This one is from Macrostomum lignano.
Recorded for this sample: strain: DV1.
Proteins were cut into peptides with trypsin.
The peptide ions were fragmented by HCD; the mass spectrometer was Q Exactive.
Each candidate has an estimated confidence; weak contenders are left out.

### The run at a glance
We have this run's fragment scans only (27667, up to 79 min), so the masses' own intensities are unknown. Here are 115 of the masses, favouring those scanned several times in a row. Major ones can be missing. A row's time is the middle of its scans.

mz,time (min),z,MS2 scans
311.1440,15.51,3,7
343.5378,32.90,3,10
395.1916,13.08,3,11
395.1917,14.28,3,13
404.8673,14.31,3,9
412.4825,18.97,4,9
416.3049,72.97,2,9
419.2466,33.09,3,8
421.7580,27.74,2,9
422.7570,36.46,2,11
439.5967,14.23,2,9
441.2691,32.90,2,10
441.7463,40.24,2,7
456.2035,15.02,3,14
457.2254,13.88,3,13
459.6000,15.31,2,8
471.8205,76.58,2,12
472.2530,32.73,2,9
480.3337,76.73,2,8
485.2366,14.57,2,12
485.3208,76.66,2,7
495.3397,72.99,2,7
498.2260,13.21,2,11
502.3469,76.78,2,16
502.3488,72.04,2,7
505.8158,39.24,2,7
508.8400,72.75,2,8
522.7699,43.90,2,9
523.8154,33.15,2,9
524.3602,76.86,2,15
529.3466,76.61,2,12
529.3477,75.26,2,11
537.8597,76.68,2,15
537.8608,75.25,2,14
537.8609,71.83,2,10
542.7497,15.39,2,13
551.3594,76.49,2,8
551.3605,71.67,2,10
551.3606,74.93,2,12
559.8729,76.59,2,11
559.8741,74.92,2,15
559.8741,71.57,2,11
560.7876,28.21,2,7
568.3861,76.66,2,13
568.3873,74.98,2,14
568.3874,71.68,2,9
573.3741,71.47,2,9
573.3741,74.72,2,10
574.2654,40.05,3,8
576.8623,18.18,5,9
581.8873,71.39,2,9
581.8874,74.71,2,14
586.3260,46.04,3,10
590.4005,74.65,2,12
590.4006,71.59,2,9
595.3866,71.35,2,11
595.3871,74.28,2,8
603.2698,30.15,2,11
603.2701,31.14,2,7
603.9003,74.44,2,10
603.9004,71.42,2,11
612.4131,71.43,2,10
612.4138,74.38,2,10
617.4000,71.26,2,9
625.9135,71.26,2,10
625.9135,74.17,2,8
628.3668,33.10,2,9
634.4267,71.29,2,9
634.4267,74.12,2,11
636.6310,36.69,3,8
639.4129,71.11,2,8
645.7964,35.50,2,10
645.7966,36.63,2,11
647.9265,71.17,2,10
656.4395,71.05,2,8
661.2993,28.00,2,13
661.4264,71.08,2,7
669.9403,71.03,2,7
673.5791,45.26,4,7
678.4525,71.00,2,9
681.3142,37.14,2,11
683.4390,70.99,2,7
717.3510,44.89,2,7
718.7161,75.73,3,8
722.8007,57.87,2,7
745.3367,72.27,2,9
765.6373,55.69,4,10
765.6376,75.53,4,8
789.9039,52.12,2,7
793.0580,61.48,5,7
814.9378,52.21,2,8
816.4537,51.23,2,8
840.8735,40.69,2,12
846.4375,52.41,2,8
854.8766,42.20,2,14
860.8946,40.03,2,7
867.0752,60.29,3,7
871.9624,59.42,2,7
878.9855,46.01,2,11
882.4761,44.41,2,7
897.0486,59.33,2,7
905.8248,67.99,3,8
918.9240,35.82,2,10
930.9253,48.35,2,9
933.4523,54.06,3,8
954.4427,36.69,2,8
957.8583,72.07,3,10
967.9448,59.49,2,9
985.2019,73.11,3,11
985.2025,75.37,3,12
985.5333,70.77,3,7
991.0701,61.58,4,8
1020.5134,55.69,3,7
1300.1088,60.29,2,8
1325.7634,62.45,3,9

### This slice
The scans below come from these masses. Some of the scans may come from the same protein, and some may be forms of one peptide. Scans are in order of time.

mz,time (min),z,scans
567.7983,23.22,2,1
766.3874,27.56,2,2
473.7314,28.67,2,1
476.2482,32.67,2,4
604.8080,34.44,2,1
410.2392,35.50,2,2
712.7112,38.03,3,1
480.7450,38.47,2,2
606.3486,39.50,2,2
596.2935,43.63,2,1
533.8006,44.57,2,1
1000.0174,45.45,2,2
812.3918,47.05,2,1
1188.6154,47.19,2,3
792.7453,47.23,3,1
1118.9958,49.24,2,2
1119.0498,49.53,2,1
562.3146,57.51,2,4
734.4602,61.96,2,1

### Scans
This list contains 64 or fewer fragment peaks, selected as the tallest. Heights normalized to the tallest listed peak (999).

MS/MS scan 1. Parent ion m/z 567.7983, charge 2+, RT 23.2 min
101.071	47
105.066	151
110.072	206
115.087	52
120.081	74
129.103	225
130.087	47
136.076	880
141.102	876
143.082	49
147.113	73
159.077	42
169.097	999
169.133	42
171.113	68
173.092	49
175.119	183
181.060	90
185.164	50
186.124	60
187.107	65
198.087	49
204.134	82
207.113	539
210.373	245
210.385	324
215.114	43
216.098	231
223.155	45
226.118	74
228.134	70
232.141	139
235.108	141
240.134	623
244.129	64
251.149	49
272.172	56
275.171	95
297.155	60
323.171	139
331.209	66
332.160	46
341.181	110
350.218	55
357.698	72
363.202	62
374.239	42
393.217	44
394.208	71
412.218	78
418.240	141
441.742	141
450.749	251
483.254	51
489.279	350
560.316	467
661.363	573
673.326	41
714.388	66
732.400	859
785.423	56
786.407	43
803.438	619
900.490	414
Hits: {"YAPAATAASVGR": "99%"}
Ion assignments:
| m/z | ion |
|---|---|
| 175.119 | y1 |
| 232.141 | y2 |
| 331.209 | y3 |
| 418.240 | y4 |
| 489.279 | y5 |
| 560.316 | y6 |
| 661.363 | y7 |
| 732.400 | y8 |
| 803.438 | y9 |
| 900.490 | y10 |
| 450.749 | y10++ |
| 235.108 | b2 |
| 332.160 | b3 |
| 215.114 | y2-NH3 |
| 714.388 | y8-H2O |
| 357.698 | y8-H2O++ |
| 785.423 | y9-H2O |
| 786.407 | y9-NH3 |
| 393.217 | y9-H2O++ |
| 441.742 | y10-H2O++ |
| 207.113 | a2 |
| 115.087 | int. AA-CO |
| 141.102 | int. AP-CO |
| 143.082 | int. AA |
| 159.077 | int. AS |
| 169.097 | int. AP |
| 173.092 | int. AT |
| 187.107 | int. SV |
| 226.118 | int. AAT-H2O |
| 240.134 | int. APA |
| 244.129 | int. AAT |
| 341.181 | int. PAAT |
| 412.218 | int. PAATA |
| 483.254 | int. PAATAA |
| 136.076 | immonium Y |

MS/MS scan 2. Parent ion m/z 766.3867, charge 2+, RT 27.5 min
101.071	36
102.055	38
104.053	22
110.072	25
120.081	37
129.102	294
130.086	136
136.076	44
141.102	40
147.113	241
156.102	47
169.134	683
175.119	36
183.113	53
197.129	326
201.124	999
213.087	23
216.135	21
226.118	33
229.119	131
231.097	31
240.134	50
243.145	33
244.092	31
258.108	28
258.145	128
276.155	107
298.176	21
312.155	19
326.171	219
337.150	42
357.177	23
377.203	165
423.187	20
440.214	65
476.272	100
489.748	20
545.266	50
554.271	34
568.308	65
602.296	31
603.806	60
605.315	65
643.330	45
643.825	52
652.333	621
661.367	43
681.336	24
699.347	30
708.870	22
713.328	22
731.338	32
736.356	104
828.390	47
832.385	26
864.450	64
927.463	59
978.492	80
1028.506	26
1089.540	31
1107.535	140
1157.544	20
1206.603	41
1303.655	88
Hits: {"DIPVENKMEVTEK": "99%"}
Ion assignments:
| m/z | ion |
|---|---|
| 147.113 | y1 |
| 276.155 | y2 |
| 377.203 | y3 |
| 476.272 | y4 |
| 605.315 | y5 |
| 736.356 | y6 |
| 864.450 | y7 |
| 978.492 | y8 |
| 489.748 | y8++ |
| 1107.535 | y9 |
| 1206.603 | y10 |
| 603.806 | y10++ |
| 1303.655 | y11 |
| 652.333 | y11++ |
| 708.870 | y12++ |
| 229.119 | b2 |
| 326.171 | b3 |
| 927.463 | b8 |
| 129.102 | y1-H2O |
| 130.086 | y1-NH3 |
| 258.145 | y2-H2O |
| 545.266 | y9-H2O++ |
| 643.330 | y11-H2O++ |
| 643.825 | y11-NH3++ |
| 201.124 | a2 |
| 298.176 | a3 |
| 169.134 | int. PV-CO |
| 197.129 | int. PV |
| 213.087 | int. TE-H2O |
| 231.097 | int. TE |
| 243.145 | int. NK |
| 244.092 | int. EN |
| 440.214 | int. PVEN |
| 568.308 | int. PVENK |
| 699.347 | int. PVENKM |
| 102.055 | immonium E |
| 104.053 | immonium M |

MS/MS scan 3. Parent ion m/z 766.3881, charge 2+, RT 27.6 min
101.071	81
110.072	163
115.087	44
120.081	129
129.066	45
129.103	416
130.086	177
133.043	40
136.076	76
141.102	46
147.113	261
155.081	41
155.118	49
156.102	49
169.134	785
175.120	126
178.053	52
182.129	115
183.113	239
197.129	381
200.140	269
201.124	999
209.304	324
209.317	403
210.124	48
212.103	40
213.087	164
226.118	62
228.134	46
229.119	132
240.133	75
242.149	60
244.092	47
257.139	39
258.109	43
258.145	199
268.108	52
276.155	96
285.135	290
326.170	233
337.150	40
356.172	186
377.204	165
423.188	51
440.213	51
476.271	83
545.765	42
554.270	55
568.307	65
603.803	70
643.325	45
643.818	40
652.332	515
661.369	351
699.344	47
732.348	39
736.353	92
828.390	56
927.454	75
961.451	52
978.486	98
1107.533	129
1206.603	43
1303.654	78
Same precursor as scan 2 and at about the same time. Recurring here: that scan's y4, y6, y8, y9, y10, y10++, y11 and y11++.
Hits: {"DIPVENKMEVTEK": "99%"}
Ion assignments:
| m/z | ion |
|---|---|
| 147.113 | y1 |
| 276.155 | y2 |
| 377.204 | y3 |
| 476.271 | y4 |
| 736.353 | y6 |
| 978.486 | y8 |
| 1107.533 | y9 |
| 554.270 | y9++ |
| 1206.603 | y10 |
| 603.803 | y10++ |
| 1303.654 | y11 |
| 652.332 | y11++ |
| 229.119 | b2 |
| 326.170 | b3 |
| 927.454 | b8 |
| 129.103 | y1-H2O |
| 130.086 | y1-NH3 |
| 258.145 | y2-H2O |
| 643.325 | y11-H2O++ |
| 643.818 | y11-NH3++ |
| 201.124 | a2 |
| 440.213 | int. PVEN |
| 568.307 | int. PVENK |
| 699.344 | int. PVENKM |

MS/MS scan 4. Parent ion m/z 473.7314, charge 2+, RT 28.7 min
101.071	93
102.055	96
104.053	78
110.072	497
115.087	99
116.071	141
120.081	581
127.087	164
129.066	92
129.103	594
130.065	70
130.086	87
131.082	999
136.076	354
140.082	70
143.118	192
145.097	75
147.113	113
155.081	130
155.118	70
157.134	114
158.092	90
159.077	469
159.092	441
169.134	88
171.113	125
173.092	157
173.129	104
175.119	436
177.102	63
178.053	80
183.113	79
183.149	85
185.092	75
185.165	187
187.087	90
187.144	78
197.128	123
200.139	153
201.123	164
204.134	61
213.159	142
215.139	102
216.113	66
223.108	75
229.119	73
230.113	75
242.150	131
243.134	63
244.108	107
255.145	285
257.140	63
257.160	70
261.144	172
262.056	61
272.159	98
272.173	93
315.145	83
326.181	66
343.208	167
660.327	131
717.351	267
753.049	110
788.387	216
Hits: {"SAAGWMAPR": "99%"}
Ion assignments:
| m/z | ion |
|---|---|
| 175.119 | y1 |
| 272.173 | y2 |
| 343.208 | y3 |
| 660.327 | y5 |
| 717.351 | y6 |
| 788.387 | y7 |
| 159.077 | b2 |
| 230.113 | b3 |
| 158.092 | y1-NH3 |
| 255.145 | y2-NH3 |
| 326.181 | y3-NH3 |
| 229.119 | y4-NH3++ |
| 131.082 | a2 |
| 315.145 | int. AGW |
| 104.053 | immonium M |
| 159.092 | immonium W |

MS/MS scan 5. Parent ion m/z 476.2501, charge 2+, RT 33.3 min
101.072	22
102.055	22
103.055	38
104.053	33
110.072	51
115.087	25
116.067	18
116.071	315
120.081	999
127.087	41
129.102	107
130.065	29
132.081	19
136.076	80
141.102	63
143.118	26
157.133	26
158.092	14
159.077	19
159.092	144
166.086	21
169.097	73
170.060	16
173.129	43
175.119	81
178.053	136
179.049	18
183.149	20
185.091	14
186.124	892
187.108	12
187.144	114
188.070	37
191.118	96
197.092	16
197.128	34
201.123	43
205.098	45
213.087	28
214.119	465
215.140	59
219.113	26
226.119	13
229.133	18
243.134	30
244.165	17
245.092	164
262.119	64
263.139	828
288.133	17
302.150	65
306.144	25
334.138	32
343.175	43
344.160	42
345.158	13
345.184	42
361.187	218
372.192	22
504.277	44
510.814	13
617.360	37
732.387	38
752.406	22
Hits: {"FADLSIER picked at isotope +1": "30%"}
Ion assignments:
| m/z | ion |
|---|---|
| 175.119 | y1 |
| 504.277 | y4 |
| 617.360 | y5 |
| 732.387 | y6 |
| 219.113 | b2 |
| 334.138 | b3 |
| 158.092 | y1-NH3 |
| 191.118 | a2 |
| 306.144 | a3 |
| 102.055 | immonium E |
| 120.081 | immonium F |

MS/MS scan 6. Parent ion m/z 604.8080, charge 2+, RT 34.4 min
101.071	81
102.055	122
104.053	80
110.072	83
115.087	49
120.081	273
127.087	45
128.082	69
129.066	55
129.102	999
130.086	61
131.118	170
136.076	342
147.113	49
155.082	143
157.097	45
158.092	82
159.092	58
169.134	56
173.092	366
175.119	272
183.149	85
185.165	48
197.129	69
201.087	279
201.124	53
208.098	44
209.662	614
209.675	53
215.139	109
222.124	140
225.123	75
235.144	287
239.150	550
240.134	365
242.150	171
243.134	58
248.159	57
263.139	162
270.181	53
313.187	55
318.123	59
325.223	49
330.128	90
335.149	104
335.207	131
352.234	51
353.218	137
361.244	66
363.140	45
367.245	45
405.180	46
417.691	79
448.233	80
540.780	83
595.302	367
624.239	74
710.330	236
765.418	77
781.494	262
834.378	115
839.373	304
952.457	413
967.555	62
Hits: {"QKLEDFLC[Carbamidomethyl]R": "99%"}
Ion assignments:
| m/z | ion |
|---|---|
| 175.119 | y1 |
| 335.149 | y2 |
| 448.233 | y3 |
| 595.302 | y4 |
| 710.330 | y5 |
| 839.373 | y6 |
| 952.457 | y7 |
| 540.780 | y8++ |
| 158.092 | y1-NH3 |
| 318.123 | y2-NH3 |
| 239.150 | b2-H2O |
| 240.134 | b2-NH3 |
| 352.234 | b3-H2O |
| 353.218 | b3-NH3 |
| 101.071 | a1 |
| 102.055 | immonium E |
| 120.081 | immonium F |

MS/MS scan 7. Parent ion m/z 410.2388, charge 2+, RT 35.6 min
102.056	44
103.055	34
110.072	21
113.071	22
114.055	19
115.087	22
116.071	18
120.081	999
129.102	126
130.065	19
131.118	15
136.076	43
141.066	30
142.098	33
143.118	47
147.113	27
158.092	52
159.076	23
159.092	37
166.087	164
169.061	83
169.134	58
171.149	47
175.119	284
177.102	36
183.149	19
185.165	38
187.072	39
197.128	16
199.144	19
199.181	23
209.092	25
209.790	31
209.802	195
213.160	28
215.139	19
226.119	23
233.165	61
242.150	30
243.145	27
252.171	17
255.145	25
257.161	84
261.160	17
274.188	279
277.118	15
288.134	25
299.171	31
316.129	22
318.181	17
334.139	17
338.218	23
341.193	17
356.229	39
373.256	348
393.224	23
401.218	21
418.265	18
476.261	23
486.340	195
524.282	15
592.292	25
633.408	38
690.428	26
Hits: {"EGFLVVR": "99%"}
Ion assignments:
| m/z | ion |
|---|---|
| 175.119 | y1 |
| 274.188 | y2 |
| 373.256 | y3 |
| 486.340 | y4 |
| 633.408 | y5 |
| 690.428 | y6 |
| 187.072 | b2 |
| 334.139 | b3 |
| 158.092 | y1-NH3 |
| 257.161 | y2-NH3 |
| 356.229 | y3-NH3 |
| 169.061 | b2-H2O |
| 316.129 | b3-H2O |
| 102.056 | a1 |
| 159.076 | a2 |
| 171.149 | int. VV-CO |
| 185.165 | int. LV-CO |
| 199.144 | int. VV |
| 213.160 | int. LV |
| 233.165 | int. FL-CO |
| 261.160 | int. FL |
| 318.181 | int. GFL |
| 120.081 | immonium F |

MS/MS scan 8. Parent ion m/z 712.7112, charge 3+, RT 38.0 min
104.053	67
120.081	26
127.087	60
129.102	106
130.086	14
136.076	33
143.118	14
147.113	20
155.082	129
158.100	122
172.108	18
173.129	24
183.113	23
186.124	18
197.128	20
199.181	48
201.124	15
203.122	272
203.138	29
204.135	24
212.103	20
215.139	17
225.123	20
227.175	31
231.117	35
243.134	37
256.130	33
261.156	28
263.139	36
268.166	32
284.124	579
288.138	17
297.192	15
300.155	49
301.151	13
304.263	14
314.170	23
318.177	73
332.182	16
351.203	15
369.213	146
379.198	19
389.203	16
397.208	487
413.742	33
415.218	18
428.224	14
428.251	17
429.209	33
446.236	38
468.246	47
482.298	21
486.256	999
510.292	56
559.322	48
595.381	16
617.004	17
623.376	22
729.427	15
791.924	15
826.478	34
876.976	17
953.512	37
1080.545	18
Hits: {"MVGPGLNLRQDEPGIIQGGGK": "99%"}
Ion assignments:
| m/z | ion |
|---|---|
| 147.113 | y1 |
| 204.135 | y2 |
| 261.156 | y3 |
| 318.177 | y4 |
| 446.236 | y5 |
| 559.322 | y6 |
| 729.427 | y8 |
| 826.478 | y9 |
| 413.742 | y9++ |
| 617.004 | y18+++ |
| 953.512 | y19++ |
| 231.117 | b2 |
| 288.138 | b3 |
| 129.102 | y1-H2O |
| 130.086 | y1-NH3 |
| 186.124 | y2-H2O |
| 301.151 | y4-NH3 |
| 429.209 | y5-NH3 |
| 203.122 | a2 |
| 104.053 | immonium M |

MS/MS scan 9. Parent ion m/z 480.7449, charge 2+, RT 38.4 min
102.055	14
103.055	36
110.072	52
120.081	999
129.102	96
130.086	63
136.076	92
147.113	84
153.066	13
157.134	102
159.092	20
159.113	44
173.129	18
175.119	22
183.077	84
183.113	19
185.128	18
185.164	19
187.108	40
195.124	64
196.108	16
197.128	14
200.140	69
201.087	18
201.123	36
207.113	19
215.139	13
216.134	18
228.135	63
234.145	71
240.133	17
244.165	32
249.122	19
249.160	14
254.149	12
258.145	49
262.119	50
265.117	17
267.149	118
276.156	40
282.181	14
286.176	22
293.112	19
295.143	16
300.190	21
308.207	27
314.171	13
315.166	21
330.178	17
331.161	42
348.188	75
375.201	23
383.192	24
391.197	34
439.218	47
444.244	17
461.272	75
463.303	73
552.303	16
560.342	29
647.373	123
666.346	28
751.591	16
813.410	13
Hits: {"FFNLYEK": "99%"}
Ion assignments:
| m/z | ion |
|---|---|
| 147.113 | y1 |
| 276.156 | y2 |
| 439.218 | y3 |
| 552.303 | y4 |
| 666.346 | y5 |
| 813.410 | y6 |
| 295.143 | b2 |
| 129.102 | y1-H2O |
| 130.086 | y1-NH3 |
| 258.145 | y2-H2O |
| 267.149 | a2 |
| 200.140 | int. NL-CO |
| 228.135 | int. NL |
| 262.119 | int. FN |
| 265.117 | int. YE-CO |
| 293.112 | int. YE |
| 375.201 | int. FNL |
| 391.197 | int. NLY |
| 102.055 | immonium E |
| 120.081 | immonium F |
| 136.076 | immonium Y |

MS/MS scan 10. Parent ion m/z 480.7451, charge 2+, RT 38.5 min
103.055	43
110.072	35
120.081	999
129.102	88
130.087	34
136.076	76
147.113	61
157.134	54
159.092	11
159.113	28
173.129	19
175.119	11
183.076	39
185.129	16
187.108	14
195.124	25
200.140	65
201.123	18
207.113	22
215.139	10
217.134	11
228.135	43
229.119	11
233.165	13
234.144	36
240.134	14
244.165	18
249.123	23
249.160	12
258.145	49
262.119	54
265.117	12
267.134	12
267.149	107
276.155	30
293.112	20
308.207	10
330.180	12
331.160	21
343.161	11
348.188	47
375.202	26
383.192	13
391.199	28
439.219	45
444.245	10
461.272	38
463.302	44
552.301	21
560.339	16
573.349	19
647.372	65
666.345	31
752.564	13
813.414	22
Same precursor as scan 9 and at about the same time. The peaks in common include that scan's y1, y2, y3, y4, y5 and y6.
Hits: {"FFNLYEK": "99%"}
Ion assignments:
| m/z | ion |
|---|---|
| 147.113 | y1 |
| 276.155 | y2 |
| 439.219 | y3 |
| 552.301 | y4 |
| 666.345 | y5 |
| 813.414 | y6 |
| 129.102 | y1-H2O |
| 130.087 | y1-NH3 |
| 258.145 | y2-H2O |
| 267.149 | a2 |
| 200.140 | int. NL-CO |
| 228.135 | int. NL |
| 262.119 | int. FN |
| 265.117 | int. YE-CO |
| 293.112 | int. YE |
| 375.202 | int. FNL |
| 391.199 | int. NLY |
| 120.081 | immonium F |
| 136.076 | immonium Y |

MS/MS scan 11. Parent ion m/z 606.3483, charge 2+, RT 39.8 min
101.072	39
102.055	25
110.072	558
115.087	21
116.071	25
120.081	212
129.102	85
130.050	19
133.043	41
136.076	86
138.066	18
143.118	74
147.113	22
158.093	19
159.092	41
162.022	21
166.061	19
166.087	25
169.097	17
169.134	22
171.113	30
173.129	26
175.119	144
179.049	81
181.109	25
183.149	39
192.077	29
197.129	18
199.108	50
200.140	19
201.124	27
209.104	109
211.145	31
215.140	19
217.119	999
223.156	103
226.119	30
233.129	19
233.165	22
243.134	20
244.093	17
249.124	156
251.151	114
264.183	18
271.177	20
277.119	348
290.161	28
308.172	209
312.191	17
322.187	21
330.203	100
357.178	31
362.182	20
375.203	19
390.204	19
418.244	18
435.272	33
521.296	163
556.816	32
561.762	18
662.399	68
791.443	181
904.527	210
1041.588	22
Hits: {"VAHLENIFLR": "99%"}
Ion assignments:
| m/z | ion |
|---|---|
| 175.119 | y1 |
| 435.272 | y3 |
| 662.399 | y5 |
| 791.443 | y6 |
| 904.527 | y7 |
| 1041.588 | y8 |
| 521.296 | y8++ |
| 556.816 | y9++ |
| 171.113 | b2 |
| 308.172 | b3 |
| 158.093 | y1-NH3 |
| 271.177 | y2-NH3 |
| 418.244 | y3-NH3 |
| 290.161 | b3-H2O |
| 143.118 | a2 |
| 322.187 | int. AHL |
| 357.178 | int. LEN |
| 375.203 | int. NIF |
| 102.055 | immonium E |
| 110.072 | immonium H |
| 120.081 | immonium F |

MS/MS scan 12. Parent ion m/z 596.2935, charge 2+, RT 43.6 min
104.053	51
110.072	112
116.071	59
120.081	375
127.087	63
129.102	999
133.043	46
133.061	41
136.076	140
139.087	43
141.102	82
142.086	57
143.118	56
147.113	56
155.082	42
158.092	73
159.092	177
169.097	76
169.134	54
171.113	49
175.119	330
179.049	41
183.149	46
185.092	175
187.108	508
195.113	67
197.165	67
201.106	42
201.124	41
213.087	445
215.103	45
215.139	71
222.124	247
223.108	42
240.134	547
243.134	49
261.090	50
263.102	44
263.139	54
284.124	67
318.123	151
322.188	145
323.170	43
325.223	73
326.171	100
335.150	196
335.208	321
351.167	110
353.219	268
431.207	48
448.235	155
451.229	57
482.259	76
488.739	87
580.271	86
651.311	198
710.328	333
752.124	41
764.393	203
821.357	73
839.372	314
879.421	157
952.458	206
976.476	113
Relative to scan 6, the neutral mass is about 17.03 Da lighter. The peaks in common include that scan's y1, y2, y3, y5, y6 and y7.
Hits: {"[Gln->pyro-Glu]-QKLEDFLC[Carbamidomethyl]R": "99%"}
Ion assignments:
| m/z | ion |
|---|---|
| 175.119 | y1 |
| 335.150 | y2 |
| 448.235 | y3 |
| 710.328 | y5 |
| 839.372 | y6 |
| 952.458 | y7 |
| 240.134 | b2 |
| 353.219 | b3 |
| 482.259 | b4 |
| 158.092 | y1-NH3 |
| 318.123 | y2-NH3 |
| 431.207 | y3-NH3 |
| 821.357 | y6-H2O |
| 222.124 | b2-H2O |
| 223.108 | b2-NH3 |
| 335.208 | b3-H2O |
| 325.223 | a3 |
| 215.139 | int. LE-CO |
| 243.134 | int. LE |
| 263.102 | int. DF |
| 120.081 | immonium F |
| 133.043 | immonium C(cam) |

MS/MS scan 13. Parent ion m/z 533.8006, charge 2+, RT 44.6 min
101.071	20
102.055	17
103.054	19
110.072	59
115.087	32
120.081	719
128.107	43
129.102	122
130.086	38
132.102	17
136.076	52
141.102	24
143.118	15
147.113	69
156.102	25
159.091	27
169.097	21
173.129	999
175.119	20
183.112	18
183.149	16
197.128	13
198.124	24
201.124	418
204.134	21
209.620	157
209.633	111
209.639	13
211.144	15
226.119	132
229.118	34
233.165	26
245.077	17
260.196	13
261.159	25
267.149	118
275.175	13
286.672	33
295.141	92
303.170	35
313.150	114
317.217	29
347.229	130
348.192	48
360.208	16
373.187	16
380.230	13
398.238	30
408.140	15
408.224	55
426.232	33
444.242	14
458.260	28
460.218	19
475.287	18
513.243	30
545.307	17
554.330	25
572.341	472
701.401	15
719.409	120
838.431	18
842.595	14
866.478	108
Hits: {"SLFFPQSLK": "99%"}
Ion assignments:
| m/z | ion |
|---|---|
| 147.113 | y1 |
| 260.196 | y2 |
| 347.229 | y3 |
| 475.287 | y4 |
| 572.341 | y5 |
| 286.672 | y5++ |
| 719.409 | y6 |
| 360.208 | y6++ |
| 866.478 | y7 |
| 201.124 | b2 |
| 348.192 | b3 |
| 129.102 | y1-H2O |
| 130.086 | y1-NH3 |
| 458.260 | y4-NH3 |
| 554.330 | y5-H2O |
| 701.401 | y6-H2O |
| 183.112 | b2-H2O |
| 173.129 | a2 |
| 198.124 | int. PQ-CO |
| 226.119 | int. PQ |
| 233.165 | int. LF-CO |
| 261.159 | int. LF |
| 295.141 | int. PQS-H2O |
| 313.150 | int. PQS |
| 373.187 | int. FPQ |
| 426.232 | int. PQSL |
| 460.218 | int. FPQS |
| 101.071 | immonium Q |
| 120.081 | immonium F |

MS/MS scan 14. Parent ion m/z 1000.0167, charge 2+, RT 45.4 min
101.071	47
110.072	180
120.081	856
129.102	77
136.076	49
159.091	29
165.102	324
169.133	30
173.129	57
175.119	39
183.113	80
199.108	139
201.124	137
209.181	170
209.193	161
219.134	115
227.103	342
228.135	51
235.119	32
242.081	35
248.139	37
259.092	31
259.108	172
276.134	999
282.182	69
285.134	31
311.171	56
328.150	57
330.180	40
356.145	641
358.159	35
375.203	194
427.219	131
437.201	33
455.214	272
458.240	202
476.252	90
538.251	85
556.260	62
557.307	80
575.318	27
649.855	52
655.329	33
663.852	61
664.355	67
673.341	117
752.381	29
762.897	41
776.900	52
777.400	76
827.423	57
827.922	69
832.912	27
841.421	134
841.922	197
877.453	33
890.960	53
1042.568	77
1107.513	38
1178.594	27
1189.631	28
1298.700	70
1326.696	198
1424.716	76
Hits: {"FQVTVPVRDFHPEEVTV": "99%"}
Ion assignments:
| m/z | ion |
|---|---|
| 219.134 | y2 |
| 673.341 | y6 |
| 1424.716 | y12 |
| 276.134 | b2 |
| 375.203 | b3 |
| 476.252 | b4 |
| 575.318 | b5 |
| 1042.568 | b9 |
| 1189.631 | b10 |
| 1326.696 | b11 |
| 663.852 | b11++ |
| 776.900 | b13++ |
| 841.421 | b14++ |
| 890.960 | b15++ |
| 201.124 | y2-H2O |
| 655.329 | y6-H2O |
| 259.108 | b2-NH3 |
| 458.240 | b4-H2O |
| 557.307 | b5-H2O |
| 832.912 | b14-NH3++ |
| 248.139 | a2 |
| 1298.700 | a11 |
| 199.108 | int. PE-CO |
| 227.103 | int. PE |
| 228.135 | int. QV |
| 235.119 | int. HP |
| 259.092 | int. EE |
| 285.134 | int. FH |
| 356.145 | int. PEE |
| 358.159 | int. EEV |
| 455.214 | int. PEEV |
| 556.260 | int. RDFH |
| 752.381 | int. PVRDFH |
| 101.071 | immonium Q |
| 110.072 | immonium H |
| 120.081 | immonium F |
| 664.355 | b11++ isotope |
| 777.400 | b13++ isotope |
| 841.922 | b14++ isotope |

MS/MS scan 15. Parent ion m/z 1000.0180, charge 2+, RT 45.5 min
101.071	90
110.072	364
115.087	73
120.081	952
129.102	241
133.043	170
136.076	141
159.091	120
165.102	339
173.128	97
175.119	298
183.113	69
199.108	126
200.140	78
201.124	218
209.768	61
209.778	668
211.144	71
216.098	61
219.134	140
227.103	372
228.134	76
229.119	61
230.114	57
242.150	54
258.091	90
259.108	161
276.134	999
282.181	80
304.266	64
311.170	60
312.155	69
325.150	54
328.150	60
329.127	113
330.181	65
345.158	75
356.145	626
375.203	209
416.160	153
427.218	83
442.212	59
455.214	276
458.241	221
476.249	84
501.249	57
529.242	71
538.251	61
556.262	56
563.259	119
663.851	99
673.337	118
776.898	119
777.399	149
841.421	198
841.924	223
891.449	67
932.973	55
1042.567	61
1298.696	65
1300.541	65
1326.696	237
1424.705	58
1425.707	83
The same precursor as scan 14 and at about the same time. The peaks in common include scan 14's b9, b11, b11++, b13++, b14++, y2, y6 and y12.
Hits: {"FQVTVPVRDFHPEEVTV": "99%"}
Ion assignments:
| m/z | ion |
|---|---|
| 219.134 | y2 |
| 673.337 | y6 |
| 1424.705 | y12 |
| 276.134 | b2 |
| 375.203 | b3 |
| 476.249 | b4 |
| 1042.567 | b9 |
| 1326.696 | b11 |
| 663.851 | b11++ |
| 776.898 | b13++ |
| 841.421 | b14++ |
| 201.124 | y2-H2O |
| 259.108 | b2-NH3 |
| 458.241 | b4-H2O |
| 932.973 | b16-NH3++ |
| 1298.696 | a11 |
| 199.108 | int. PE-CO |
| 200.140 | int. QV-CO |
| 227.103 | int. PE |
| 228.134 | int. QV |
| 229.119 | int. EV |
| 356.145 | int. PEE |
| 455.214 | int. PEEV |
| 556.262 | int. RDFH |
| 101.071 | immonium Q |
| 110.072 | immonium H |
| 120.081 | immonium F |
| 777.399 | b13++ isotope |
| 841.924 | b14++ isotope |
| 1425.707 | y12 isotope |

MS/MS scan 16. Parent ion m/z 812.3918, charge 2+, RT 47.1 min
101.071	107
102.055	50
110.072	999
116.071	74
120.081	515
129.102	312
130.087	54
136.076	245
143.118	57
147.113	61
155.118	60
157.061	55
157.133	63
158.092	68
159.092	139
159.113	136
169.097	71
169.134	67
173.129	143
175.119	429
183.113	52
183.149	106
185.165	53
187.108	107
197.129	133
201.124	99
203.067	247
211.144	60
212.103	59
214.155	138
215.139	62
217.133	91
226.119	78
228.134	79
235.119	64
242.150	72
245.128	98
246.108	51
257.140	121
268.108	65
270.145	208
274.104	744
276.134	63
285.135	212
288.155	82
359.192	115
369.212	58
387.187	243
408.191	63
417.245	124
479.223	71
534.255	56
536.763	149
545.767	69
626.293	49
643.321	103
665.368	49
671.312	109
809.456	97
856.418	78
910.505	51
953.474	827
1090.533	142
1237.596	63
Hits: {"SDALFHPFYELER": "99%"}
Ion assignments:
| m/z | ion |
|---|---|
| 175.119 | y1 |
| 417.245 | y3 |
| 856.418 | y6 |
| 953.474 | y7 |
| 1090.533 | y8 |
| 545.767 | y8++ |
| 1237.596 | y9 |
| 203.067 | b2 |
| 274.104 | b3 |
| 387.187 | b4 |
| 534.255 | b5 |
| 671.312 | b6 |
| 158.092 | y1-NH3 |
| 536.763 | y8-H2O++ |
| 246.108 | a3 |
| 359.192 | a4 |
| 643.321 | a6 |
| 217.133 | int. PF-CO |
| 235.119 | int. HP |
| 245.128 | int. PF |
| 257.140 | int. FH-CO |
| 285.135 | int. FH |
| 408.191 | int. PFY |
| 102.055 | immonium E |
| 110.072 | immonium H |
| 120.081 | immonium F |
| 136.076 | immonium Y |

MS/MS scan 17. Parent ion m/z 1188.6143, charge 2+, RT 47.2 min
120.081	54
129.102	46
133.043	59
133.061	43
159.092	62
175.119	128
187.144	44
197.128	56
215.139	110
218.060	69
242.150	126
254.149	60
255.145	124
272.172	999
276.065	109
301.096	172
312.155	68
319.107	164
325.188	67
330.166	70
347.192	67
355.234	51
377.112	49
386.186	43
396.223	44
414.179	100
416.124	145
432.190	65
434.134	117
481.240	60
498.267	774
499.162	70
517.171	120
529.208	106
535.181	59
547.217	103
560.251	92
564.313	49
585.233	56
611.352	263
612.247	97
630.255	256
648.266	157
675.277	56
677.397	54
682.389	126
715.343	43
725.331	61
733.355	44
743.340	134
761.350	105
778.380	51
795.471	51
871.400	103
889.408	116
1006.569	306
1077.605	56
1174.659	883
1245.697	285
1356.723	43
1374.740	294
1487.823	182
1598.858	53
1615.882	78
Hits: {"LTDC[Carbamidomethyl]GTLQIEAPAPNLALPEPR": "99%"}
Ion assignments:
| m/z | ion |
|---|---|
| 175.119 | y1 |
| 272.172 | y2 |
| 498.267 | y4 |
| 611.352 | y5 |
| 682.389 | y6 |
| 795.471 | y7 |
| 1006.569 | y9 |
| 1077.605 | y10 |
| 1174.659 | y11 |
| 1245.697 | y12 |
| 1374.740 | y13 |
| 1487.823 | y14 |
| 1615.882 | y15 |
| 215.139 | b2 |
| 330.166 | b3 |
| 547.217 | b5 |
| 648.266 | b6 |
| 761.350 | b7 |
| 889.408 | b8 |
| 255.145 | y2-NH3 |
| 481.240 | y4-NH3 |
| 1356.723 | y13-H2O |
| 1598.858 | y15-NH3 |
| 197.128 | b2-H2O |
| 312.155 | b3-H2O |
| 529.208 | b5-H2O |
| 630.255 | b6-H2O |
| 743.340 | b7-H2O |
| 871.400 | b8-H2O |
| 187.144 | a2 |
| 733.355 | a7 |
| 218.060 | int. C[Carbamidomethyl]G |
| 242.150 | int. LQ |
| 276.065 | int. DC[Carbamidomethyl] |
| 301.096 | int. C[Carbamidomethyl]GT-H2O |
| 319.107 | int. C[Carbamidomethyl]GT |
| 325.188 | int. PNL |
| 355.234 | int. LQI |
| 377.112 | int. TDC[Carbamidomethyl] |
| 396.223 | int. APNL |
| 432.190 | int. C[Carbamidomethyl]GTL |
| 434.134 | int. TDC[Carbamidomethyl]G |
| 564.313 | int. PAPNLA |
| 133.043 | immonium C(cam) |

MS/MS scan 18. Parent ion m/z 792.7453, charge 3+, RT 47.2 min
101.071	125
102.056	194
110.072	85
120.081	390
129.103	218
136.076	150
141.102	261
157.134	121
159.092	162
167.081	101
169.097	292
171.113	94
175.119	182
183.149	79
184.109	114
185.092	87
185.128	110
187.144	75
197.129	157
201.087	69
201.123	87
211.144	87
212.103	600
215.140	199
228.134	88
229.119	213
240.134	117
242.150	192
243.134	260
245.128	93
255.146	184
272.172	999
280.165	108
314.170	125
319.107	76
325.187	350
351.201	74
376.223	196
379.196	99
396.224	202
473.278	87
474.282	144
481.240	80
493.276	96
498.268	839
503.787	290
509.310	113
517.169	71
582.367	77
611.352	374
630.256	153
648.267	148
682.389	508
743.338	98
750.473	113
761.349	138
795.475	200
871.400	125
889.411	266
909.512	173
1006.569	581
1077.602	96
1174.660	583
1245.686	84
The same neutral mass as scan 17, at another charge and at about the same time. Shared peaks include that scan's y4, y5, y6, y7, y9, y10, y11 and y12.
Hits: {"LTDC[Carbamidomethyl]GTLQIEAPAPNLALPEPR": "99%"}
Ion assignments:
| m/z | ion |
|---|---|
| 175.119 | y1 |
| 272.172 | y2 |
| 498.268 | y4 |
| 611.352 | y5 |
| 682.389 | y6 |
| 795.475 | y7 |
| 909.512 | y8 |
| 1006.569 | y9 |
| 503.787 | y9++ |
| 1077.602 | y10 |
| 1174.660 | y11 |
| 1245.686 | y12 |
| 215.140 | b2 |
| 648.267 | b6 |
| 761.349 | b7 |
| 889.411 | b8 |
| 255.146 | y2-NH3 |
| 481.240 | y4-NH3 |
| 197.129 | b2-H2O |
| 630.256 | b6-H2O |
| 743.338 | b7-H2O |
| 871.400 | b8-H2O |
| 187.144 | a2 |
| 141.102 | int. AP-CO |
| 157.134 | int. LA-CO |
| 169.097 | int. AP |
| 183.149 | int. LP-CO |
| 184.109 | int. PN-CO |
| 185.128 | int. LA |
| 201.087 | int. EA |
| 211.144 | int. LP |
| 212.103 | int. PN |
| 228.134 | int. NL |
| 240.134 | int. APA |
| 242.150 | int. LQ |
| 243.134 | int. IE |
| 314.170 | int. IEA |
| 319.107 | int. C[Carbamidomethyl]GT |
| 325.187 | int. PNL |
| 396.224 | int. APNL |
| 493.276 | int. PAPNL |
| 509.310 | int. PNLAL |
| 101.071 | immonium Q |
| 102.056 | immonium E |

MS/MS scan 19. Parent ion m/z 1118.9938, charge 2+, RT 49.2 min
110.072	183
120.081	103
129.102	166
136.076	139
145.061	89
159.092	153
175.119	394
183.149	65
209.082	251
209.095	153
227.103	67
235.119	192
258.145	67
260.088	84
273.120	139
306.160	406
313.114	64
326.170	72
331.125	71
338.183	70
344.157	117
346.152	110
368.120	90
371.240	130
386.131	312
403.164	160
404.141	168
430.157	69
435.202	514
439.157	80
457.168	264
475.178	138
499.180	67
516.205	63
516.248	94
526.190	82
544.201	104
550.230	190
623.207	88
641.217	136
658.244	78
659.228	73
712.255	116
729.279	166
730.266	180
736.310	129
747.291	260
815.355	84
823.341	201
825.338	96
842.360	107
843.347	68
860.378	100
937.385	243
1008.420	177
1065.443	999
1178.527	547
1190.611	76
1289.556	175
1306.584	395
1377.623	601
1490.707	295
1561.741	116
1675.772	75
Hits: {"SGSGDASNALAQLGANSWDEMR": "99%"}
Ion assignments:
| m/z | ion |
|---|---|
| 175.119 | y1 |
| 306.160 | y2 |
| 435.202 | y3 |
| 550.230 | y4 |
| 736.310 | y5 |
| 823.341 | y6 |
| 937.385 | y7 |
| 1008.420 | y8 |
| 1065.443 | y9 |
| 1178.527 | y10 |
| 1306.584 | y11 |
| 1377.623 | y12 |
| 1490.707 | y13 |
| 1561.741 | y14 |
| 145.061 | b2 |
| 404.141 | b5 |
| 475.178 | b6 |
| 747.291 | b9 |
| 860.378 | b10 |
| 1289.556 | y11-NH3 |
| 386.131 | b5-H2O |
| 457.168 | b6-H2O |
| 544.201 | b7-H2O |
| 658.244 | b8-H2O |
| 659.228 | b8-NH3 |
| 729.279 | b9-H2O |
| 730.266 | b9-NH3 |
| 842.360 | b10-H2O |
| 843.347 | b10-NH3 |
| 260.088 | int. SGD |
| 273.120 | int. ASN |
| 331.125 | int. SGDA |
| 344.157 | int. ASNA |
| 159.092 | immonium W |

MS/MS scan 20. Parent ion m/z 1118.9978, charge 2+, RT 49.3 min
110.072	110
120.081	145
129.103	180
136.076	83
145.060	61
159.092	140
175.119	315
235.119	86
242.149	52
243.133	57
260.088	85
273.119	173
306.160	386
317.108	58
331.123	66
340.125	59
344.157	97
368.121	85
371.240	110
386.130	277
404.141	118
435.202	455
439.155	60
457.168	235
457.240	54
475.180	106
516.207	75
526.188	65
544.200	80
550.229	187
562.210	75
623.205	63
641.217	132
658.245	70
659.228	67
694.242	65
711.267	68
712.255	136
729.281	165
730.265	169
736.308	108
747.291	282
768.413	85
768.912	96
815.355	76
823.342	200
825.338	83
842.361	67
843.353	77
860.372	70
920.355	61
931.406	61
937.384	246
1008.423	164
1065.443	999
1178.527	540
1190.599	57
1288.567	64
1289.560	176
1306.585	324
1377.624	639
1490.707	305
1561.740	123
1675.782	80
The same precursor as scan 19 and at about the same time. Recurring here: scan 19's y7, y8, y9, y10, y11, y12, y13 and y14.
Hits: {"SGSGDASNALAQLGANSWDEMR": "99%"}
Ion assignments:
| m/z | ion |
|---|---|
| 175.119 | y1 |
| 306.160 | y2 |
| 435.202 | y3 |
| 550.229 | y4 |
| 736.308 | y5 |
| 823.342 | y6 |
| 937.384 | y7 |
| 1008.423 | y8 |
| 1065.443 | y9 |
| 1178.527 | y10 |
| 1306.585 | y11 |
| 1377.624 | y12 |
| 1490.707 | y13 |
| 1561.740 | y14 |
| 1675.782 | y15 |
| 145.060 | b2 |
| 404.141 | b5 |
| 475.180 | b6 |
| 562.210 | b7 |
| 747.291 | b9 |
| 860.372 | b10 |
| 931.406 | b11 |
| 920.355 | y7-NH3 |
| 1288.567 | y11-H2O |
| 1289.560 | y11-NH3 |
| 386.130 | b5-H2O |
| 457.168 | b6-H2O |
| 544.200 | b7-H2O |
| 658.245 | b8-H2O |
| 659.228 | b8-NH3 |
| 729.281 | b9-H2O |
| 730.265 | b9-NH3 |
| 842.361 | b10-H2O |
| 843.353 | b10-NH3 |
| 242.149 | int. QL |
| 260.088 | int. SGD |
| 273.119 | int. ASN |
| 317.108 | int. GSGD |
| 331.123 | int. SGDA |
| 344.157 | int. ASNA |
| 159.092 | immonium W |

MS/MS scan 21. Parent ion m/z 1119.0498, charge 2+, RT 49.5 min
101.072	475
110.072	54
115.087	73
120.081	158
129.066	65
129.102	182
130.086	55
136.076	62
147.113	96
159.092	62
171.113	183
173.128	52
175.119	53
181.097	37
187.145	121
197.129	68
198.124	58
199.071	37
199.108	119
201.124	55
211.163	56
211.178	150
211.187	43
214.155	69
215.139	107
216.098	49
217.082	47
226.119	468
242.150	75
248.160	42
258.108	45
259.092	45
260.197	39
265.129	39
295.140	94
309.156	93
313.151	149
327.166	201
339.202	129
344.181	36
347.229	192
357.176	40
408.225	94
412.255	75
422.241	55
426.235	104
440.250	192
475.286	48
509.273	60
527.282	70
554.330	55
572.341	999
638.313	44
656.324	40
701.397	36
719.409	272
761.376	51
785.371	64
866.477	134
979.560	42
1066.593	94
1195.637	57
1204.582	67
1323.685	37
Against scan 13, this peptide measures about 1170.50 Da heavier. Shared peaks include scan 13's y1, y2, y3, y4, y5, y6 and y7.
Hits: {"TPQLSEEEQESLFFPQSLK": "99%"}
Ion assignments:
| m/z | ion |
|---|---|
| 147.113 | y1 |
| 260.197 | y2 |
| 347.229 | y3 |
| 475.286 | y4 |
| 572.341 | y5 |
| 719.409 | y6 |
| 866.477 | y7 |
| 979.560 | y8 |
| 1066.593 | y9 |
| 1195.637 | y10 |
| 1323.685 | y11 |
| 199.108 | b2 |
| 327.166 | b3 |
| 440.250 | b4 |
| 527.282 | b5 |
| 656.324 | b6 |
| 785.371 | b7 |
| 129.102 | y1-H2O |
| 130.086 | y1-NH3 |
| 554.330 | y5-H2O |
| 701.397 | y6-H2O |
| 181.097 | b2-H2O |
| 309.156 | b3-H2O |
| 422.241 | b4-H2O |
| 509.273 | b5-H2O |
| 638.313 | b6-H2O |
| 171.113 | a2 |
| 412.255 | a4 |
| 173.128 | int. LS-CO |
| 198.124 | int. PQ-CO |
| 199.071 | int. SE-H2O |
| 201.124 | int. LS |
| 214.155 | int. QL-CO |
| 216.098 | int. QS |
| 217.082 | int. SE |
| 226.119 | int. PQ |
| 242.150 | int. QL |
| 258.108 | int. EQ |
| 259.092 | int. EE |
| 295.140 | int. PQS-H2O |
| 313.151 | int. PQS |
| 339.202 | int. PQL |
| 408.225 | int. LFF |
| 426.235 | int. PQLS |
| 101.072 | immonium Q |
| 120.081 | immonium F |

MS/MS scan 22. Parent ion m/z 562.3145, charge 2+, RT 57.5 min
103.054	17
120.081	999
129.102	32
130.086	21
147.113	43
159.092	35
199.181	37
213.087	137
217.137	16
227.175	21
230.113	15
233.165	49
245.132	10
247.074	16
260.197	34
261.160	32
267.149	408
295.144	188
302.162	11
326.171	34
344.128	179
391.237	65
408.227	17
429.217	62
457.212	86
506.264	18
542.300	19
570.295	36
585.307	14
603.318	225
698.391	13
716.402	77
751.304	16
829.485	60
Hits: {"FFILPDMLK": "99%"}
Ion assignments:
| m/z | ion |
|---|---|
| 147.113 | y1 |
| 260.197 | y2 |
| 391.237 | y3 |
| 506.264 | y4 |
| 603.318 | y5 |
| 302.162 | y5++ |
| 716.402 | y6 |
| 829.485 | y7 |
| 295.144 | b2 |
| 408.227 | b3 |
| 129.102 | y1-H2O |
| 130.086 | y1-NH3 |
| 585.307 | y5-H2O |
| 698.391 | y6-H2O |
| 267.149 | a2 |
| 199.181 | int. IL-CO |
| 213.087 | int. PD |
| 217.137 | int. ML-CO |
| 227.175 | int. IL |
| 233.165 | int. FI-CO |
| 245.132 | int. ML |
| 247.074 | int. DM |
| 261.160 | int. FI |
| 326.171 | int. LPD |
| 344.128 | int. PDM |
| 457.212 | int. LPDM |
| 120.081 | immonium F |

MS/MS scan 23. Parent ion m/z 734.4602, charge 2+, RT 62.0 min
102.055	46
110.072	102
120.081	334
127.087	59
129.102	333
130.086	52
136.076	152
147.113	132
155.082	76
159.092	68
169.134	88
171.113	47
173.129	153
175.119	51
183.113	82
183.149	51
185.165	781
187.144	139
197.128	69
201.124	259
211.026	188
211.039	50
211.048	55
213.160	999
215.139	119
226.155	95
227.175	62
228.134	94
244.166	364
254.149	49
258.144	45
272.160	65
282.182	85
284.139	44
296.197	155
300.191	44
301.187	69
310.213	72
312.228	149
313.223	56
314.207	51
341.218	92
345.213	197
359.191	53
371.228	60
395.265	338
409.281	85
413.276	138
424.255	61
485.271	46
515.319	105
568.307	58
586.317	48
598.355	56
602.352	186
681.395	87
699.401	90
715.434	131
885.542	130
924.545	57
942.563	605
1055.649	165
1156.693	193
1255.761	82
Hits: {"LVVTIGGLISGLTPK": "99%"}
Ion assignments:
| m/z | ion |
|---|---|
| 147.113 | y1 |
| 244.166 | y2 |
| 345.213 | y3 |
| 515.319 | y5 |
| 602.352 | y6 |
| 715.434 | y7 |
| 885.542 | y9 |
| 942.563 | y10 |
| 1055.649 | y11 |
| 1156.693 | y12 |
| 1255.761 | y13 |
| 213.160 | b2 |
| 312.228 | b3 |
| 413.276 | b4 |
| 129.102 | y1-H2O |
| 130.086 | y1-NH3 |
| 226.155 | y2-H2O |
| 924.545 | y10-H2O |
| 395.265 | b4-H2O |
| 185.165 | a2 |
| 171.113 | int. IG |
| 173.129 | int. VT-CO |
| 183.113 | int. VT-H2O |
| 187.144 | int. TI-CO |
| 197.128 | int. TI-H2O |
| 201.124 | int. VT |
| 215.139 | int. TI |
| 227.175 | int. LI |
| 228.134 | int. IGG |
| 254.149 | int. TIG-H2O |
| 258.144 | int. ISG |
| 272.160 | int. TIG |
| 282.182 | int. VVT-H2O |
| 296.197 | int. VTI-H2O |
| 300.191 | int. VVT |
| 314.207 | int. VTI |
| 341.218 | int. IGGL |
| 359.191 | int. SGLT |
| 371.228 | int. VTIG |

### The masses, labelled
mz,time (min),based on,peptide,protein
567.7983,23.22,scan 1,YAPAATAASVGR,ANK_REP_REGION domain-containing protein (A0A1I8JHH5)
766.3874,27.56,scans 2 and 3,DIPVENKMEVTEK,SHSP domain-containing protein (A0A267EKQ7)
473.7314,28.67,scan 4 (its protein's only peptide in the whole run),SAAGWMAPR,Branched-chain-amino-acid aminotransferase (A0A1I8HFE5) (rests on one peptide)
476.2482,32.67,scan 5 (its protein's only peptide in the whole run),FADLSIER picked at isotope +1 (only a guess),"Branched-chain-amino-acid aminotransferase (A0A1I8HFE5), if the peptide is right (rests on one peptide)"
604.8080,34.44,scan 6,QKLEDFLC[Carbamidomethyl]R,DUF3456 domain-containing protein (A0A1I8JMN8)
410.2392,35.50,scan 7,EGFLVVR,SHSP domain-containing protein (A0A267EKQ7)
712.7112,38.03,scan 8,MVGPGLNLRQDEPGIIQGGGK,DUF3456 domain-containing protein (A0A1I8JMN8)
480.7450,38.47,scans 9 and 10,FFNLYEK,DUF3456 domain-containing protein (A0A1I8JMN8)
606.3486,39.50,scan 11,VAHLENIFLR,Small nuclear ribonucleoprotein Sm D3 (A0A1I8HB16)
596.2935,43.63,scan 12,[Gln->pyro-Glu]-QKLEDFLC[Carbamidomethyl]R,DUF3456 domain-containing protein (A0A1I8JMN8)
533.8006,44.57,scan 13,SLFFPQSLK,DUF3456 domain-containing protein (A0A1I8JMN8)
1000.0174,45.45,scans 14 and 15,FQVTVPVRDFHPEEVTV,SHSP domain-containing protein (A0A267EKQ7)
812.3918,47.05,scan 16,SDALFHPFYELER,SHSP domain-containing protein (A0A267EKQ7)
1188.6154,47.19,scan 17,LTDC[Carbamidomethyl]GTLQIEAPAPNLALPEPR,SHSP domain-containing protein (A0A267EKQ7)
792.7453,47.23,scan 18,LTDC[Carbamidomethyl]GTLQIEAPAPNLALPEPR,SHSP domain-containing protein (A0A267EKQ7)
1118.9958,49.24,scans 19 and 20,SGSGDASNALAQLGANSWDEMR,SHSP domain-containing protein (A0A267EKQ7)
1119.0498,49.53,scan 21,TPQLSEEEQESLFFPQSLK,DUF3456 domain-containing protein (A0A1I8JMN8)
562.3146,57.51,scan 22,FFILPDMLK,Small nuclear ribonucleoprotein Sm D3 (A0A1I8HB16)
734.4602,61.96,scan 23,LVVTIGGLISGLTPK,ANK_REP_REGION domain-containing protein (A0A1I8JHH5)

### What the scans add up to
- Scans 1 and 23: 2 peptides of ANK_REP_REGION domain-containing protein (A0A1I8JHH5). These scans cover residues 202-216 and 330-341 of its 421 residues.
- Scans 2, 3, 7, 14, 15, 16, 17, 18, 19 and 20: 6 peptides of SHSP domain-containing protein (BOX15_Mlig011207g2, A0A267EKQ7). These scans cover residues 31-43, 118-124, 133-154, 180-196 and 241-275 of its 275 residues.
- Scans 6, 8, 9, 10, 12, 13 and 21: 5 peptides of DUF3456 domain-containing protein (A0A1I8JMN8). These scans cover residues 56-74, 89-95, 135-155 and 188-196 of its 219 residues.
- Scans 11 and 22: 2 peptides of Small nuclear ribonucleoprotein Sm D3 (A0A1I8HB16). These scans cover residues 60-69 and 75-83 of its 629 residues.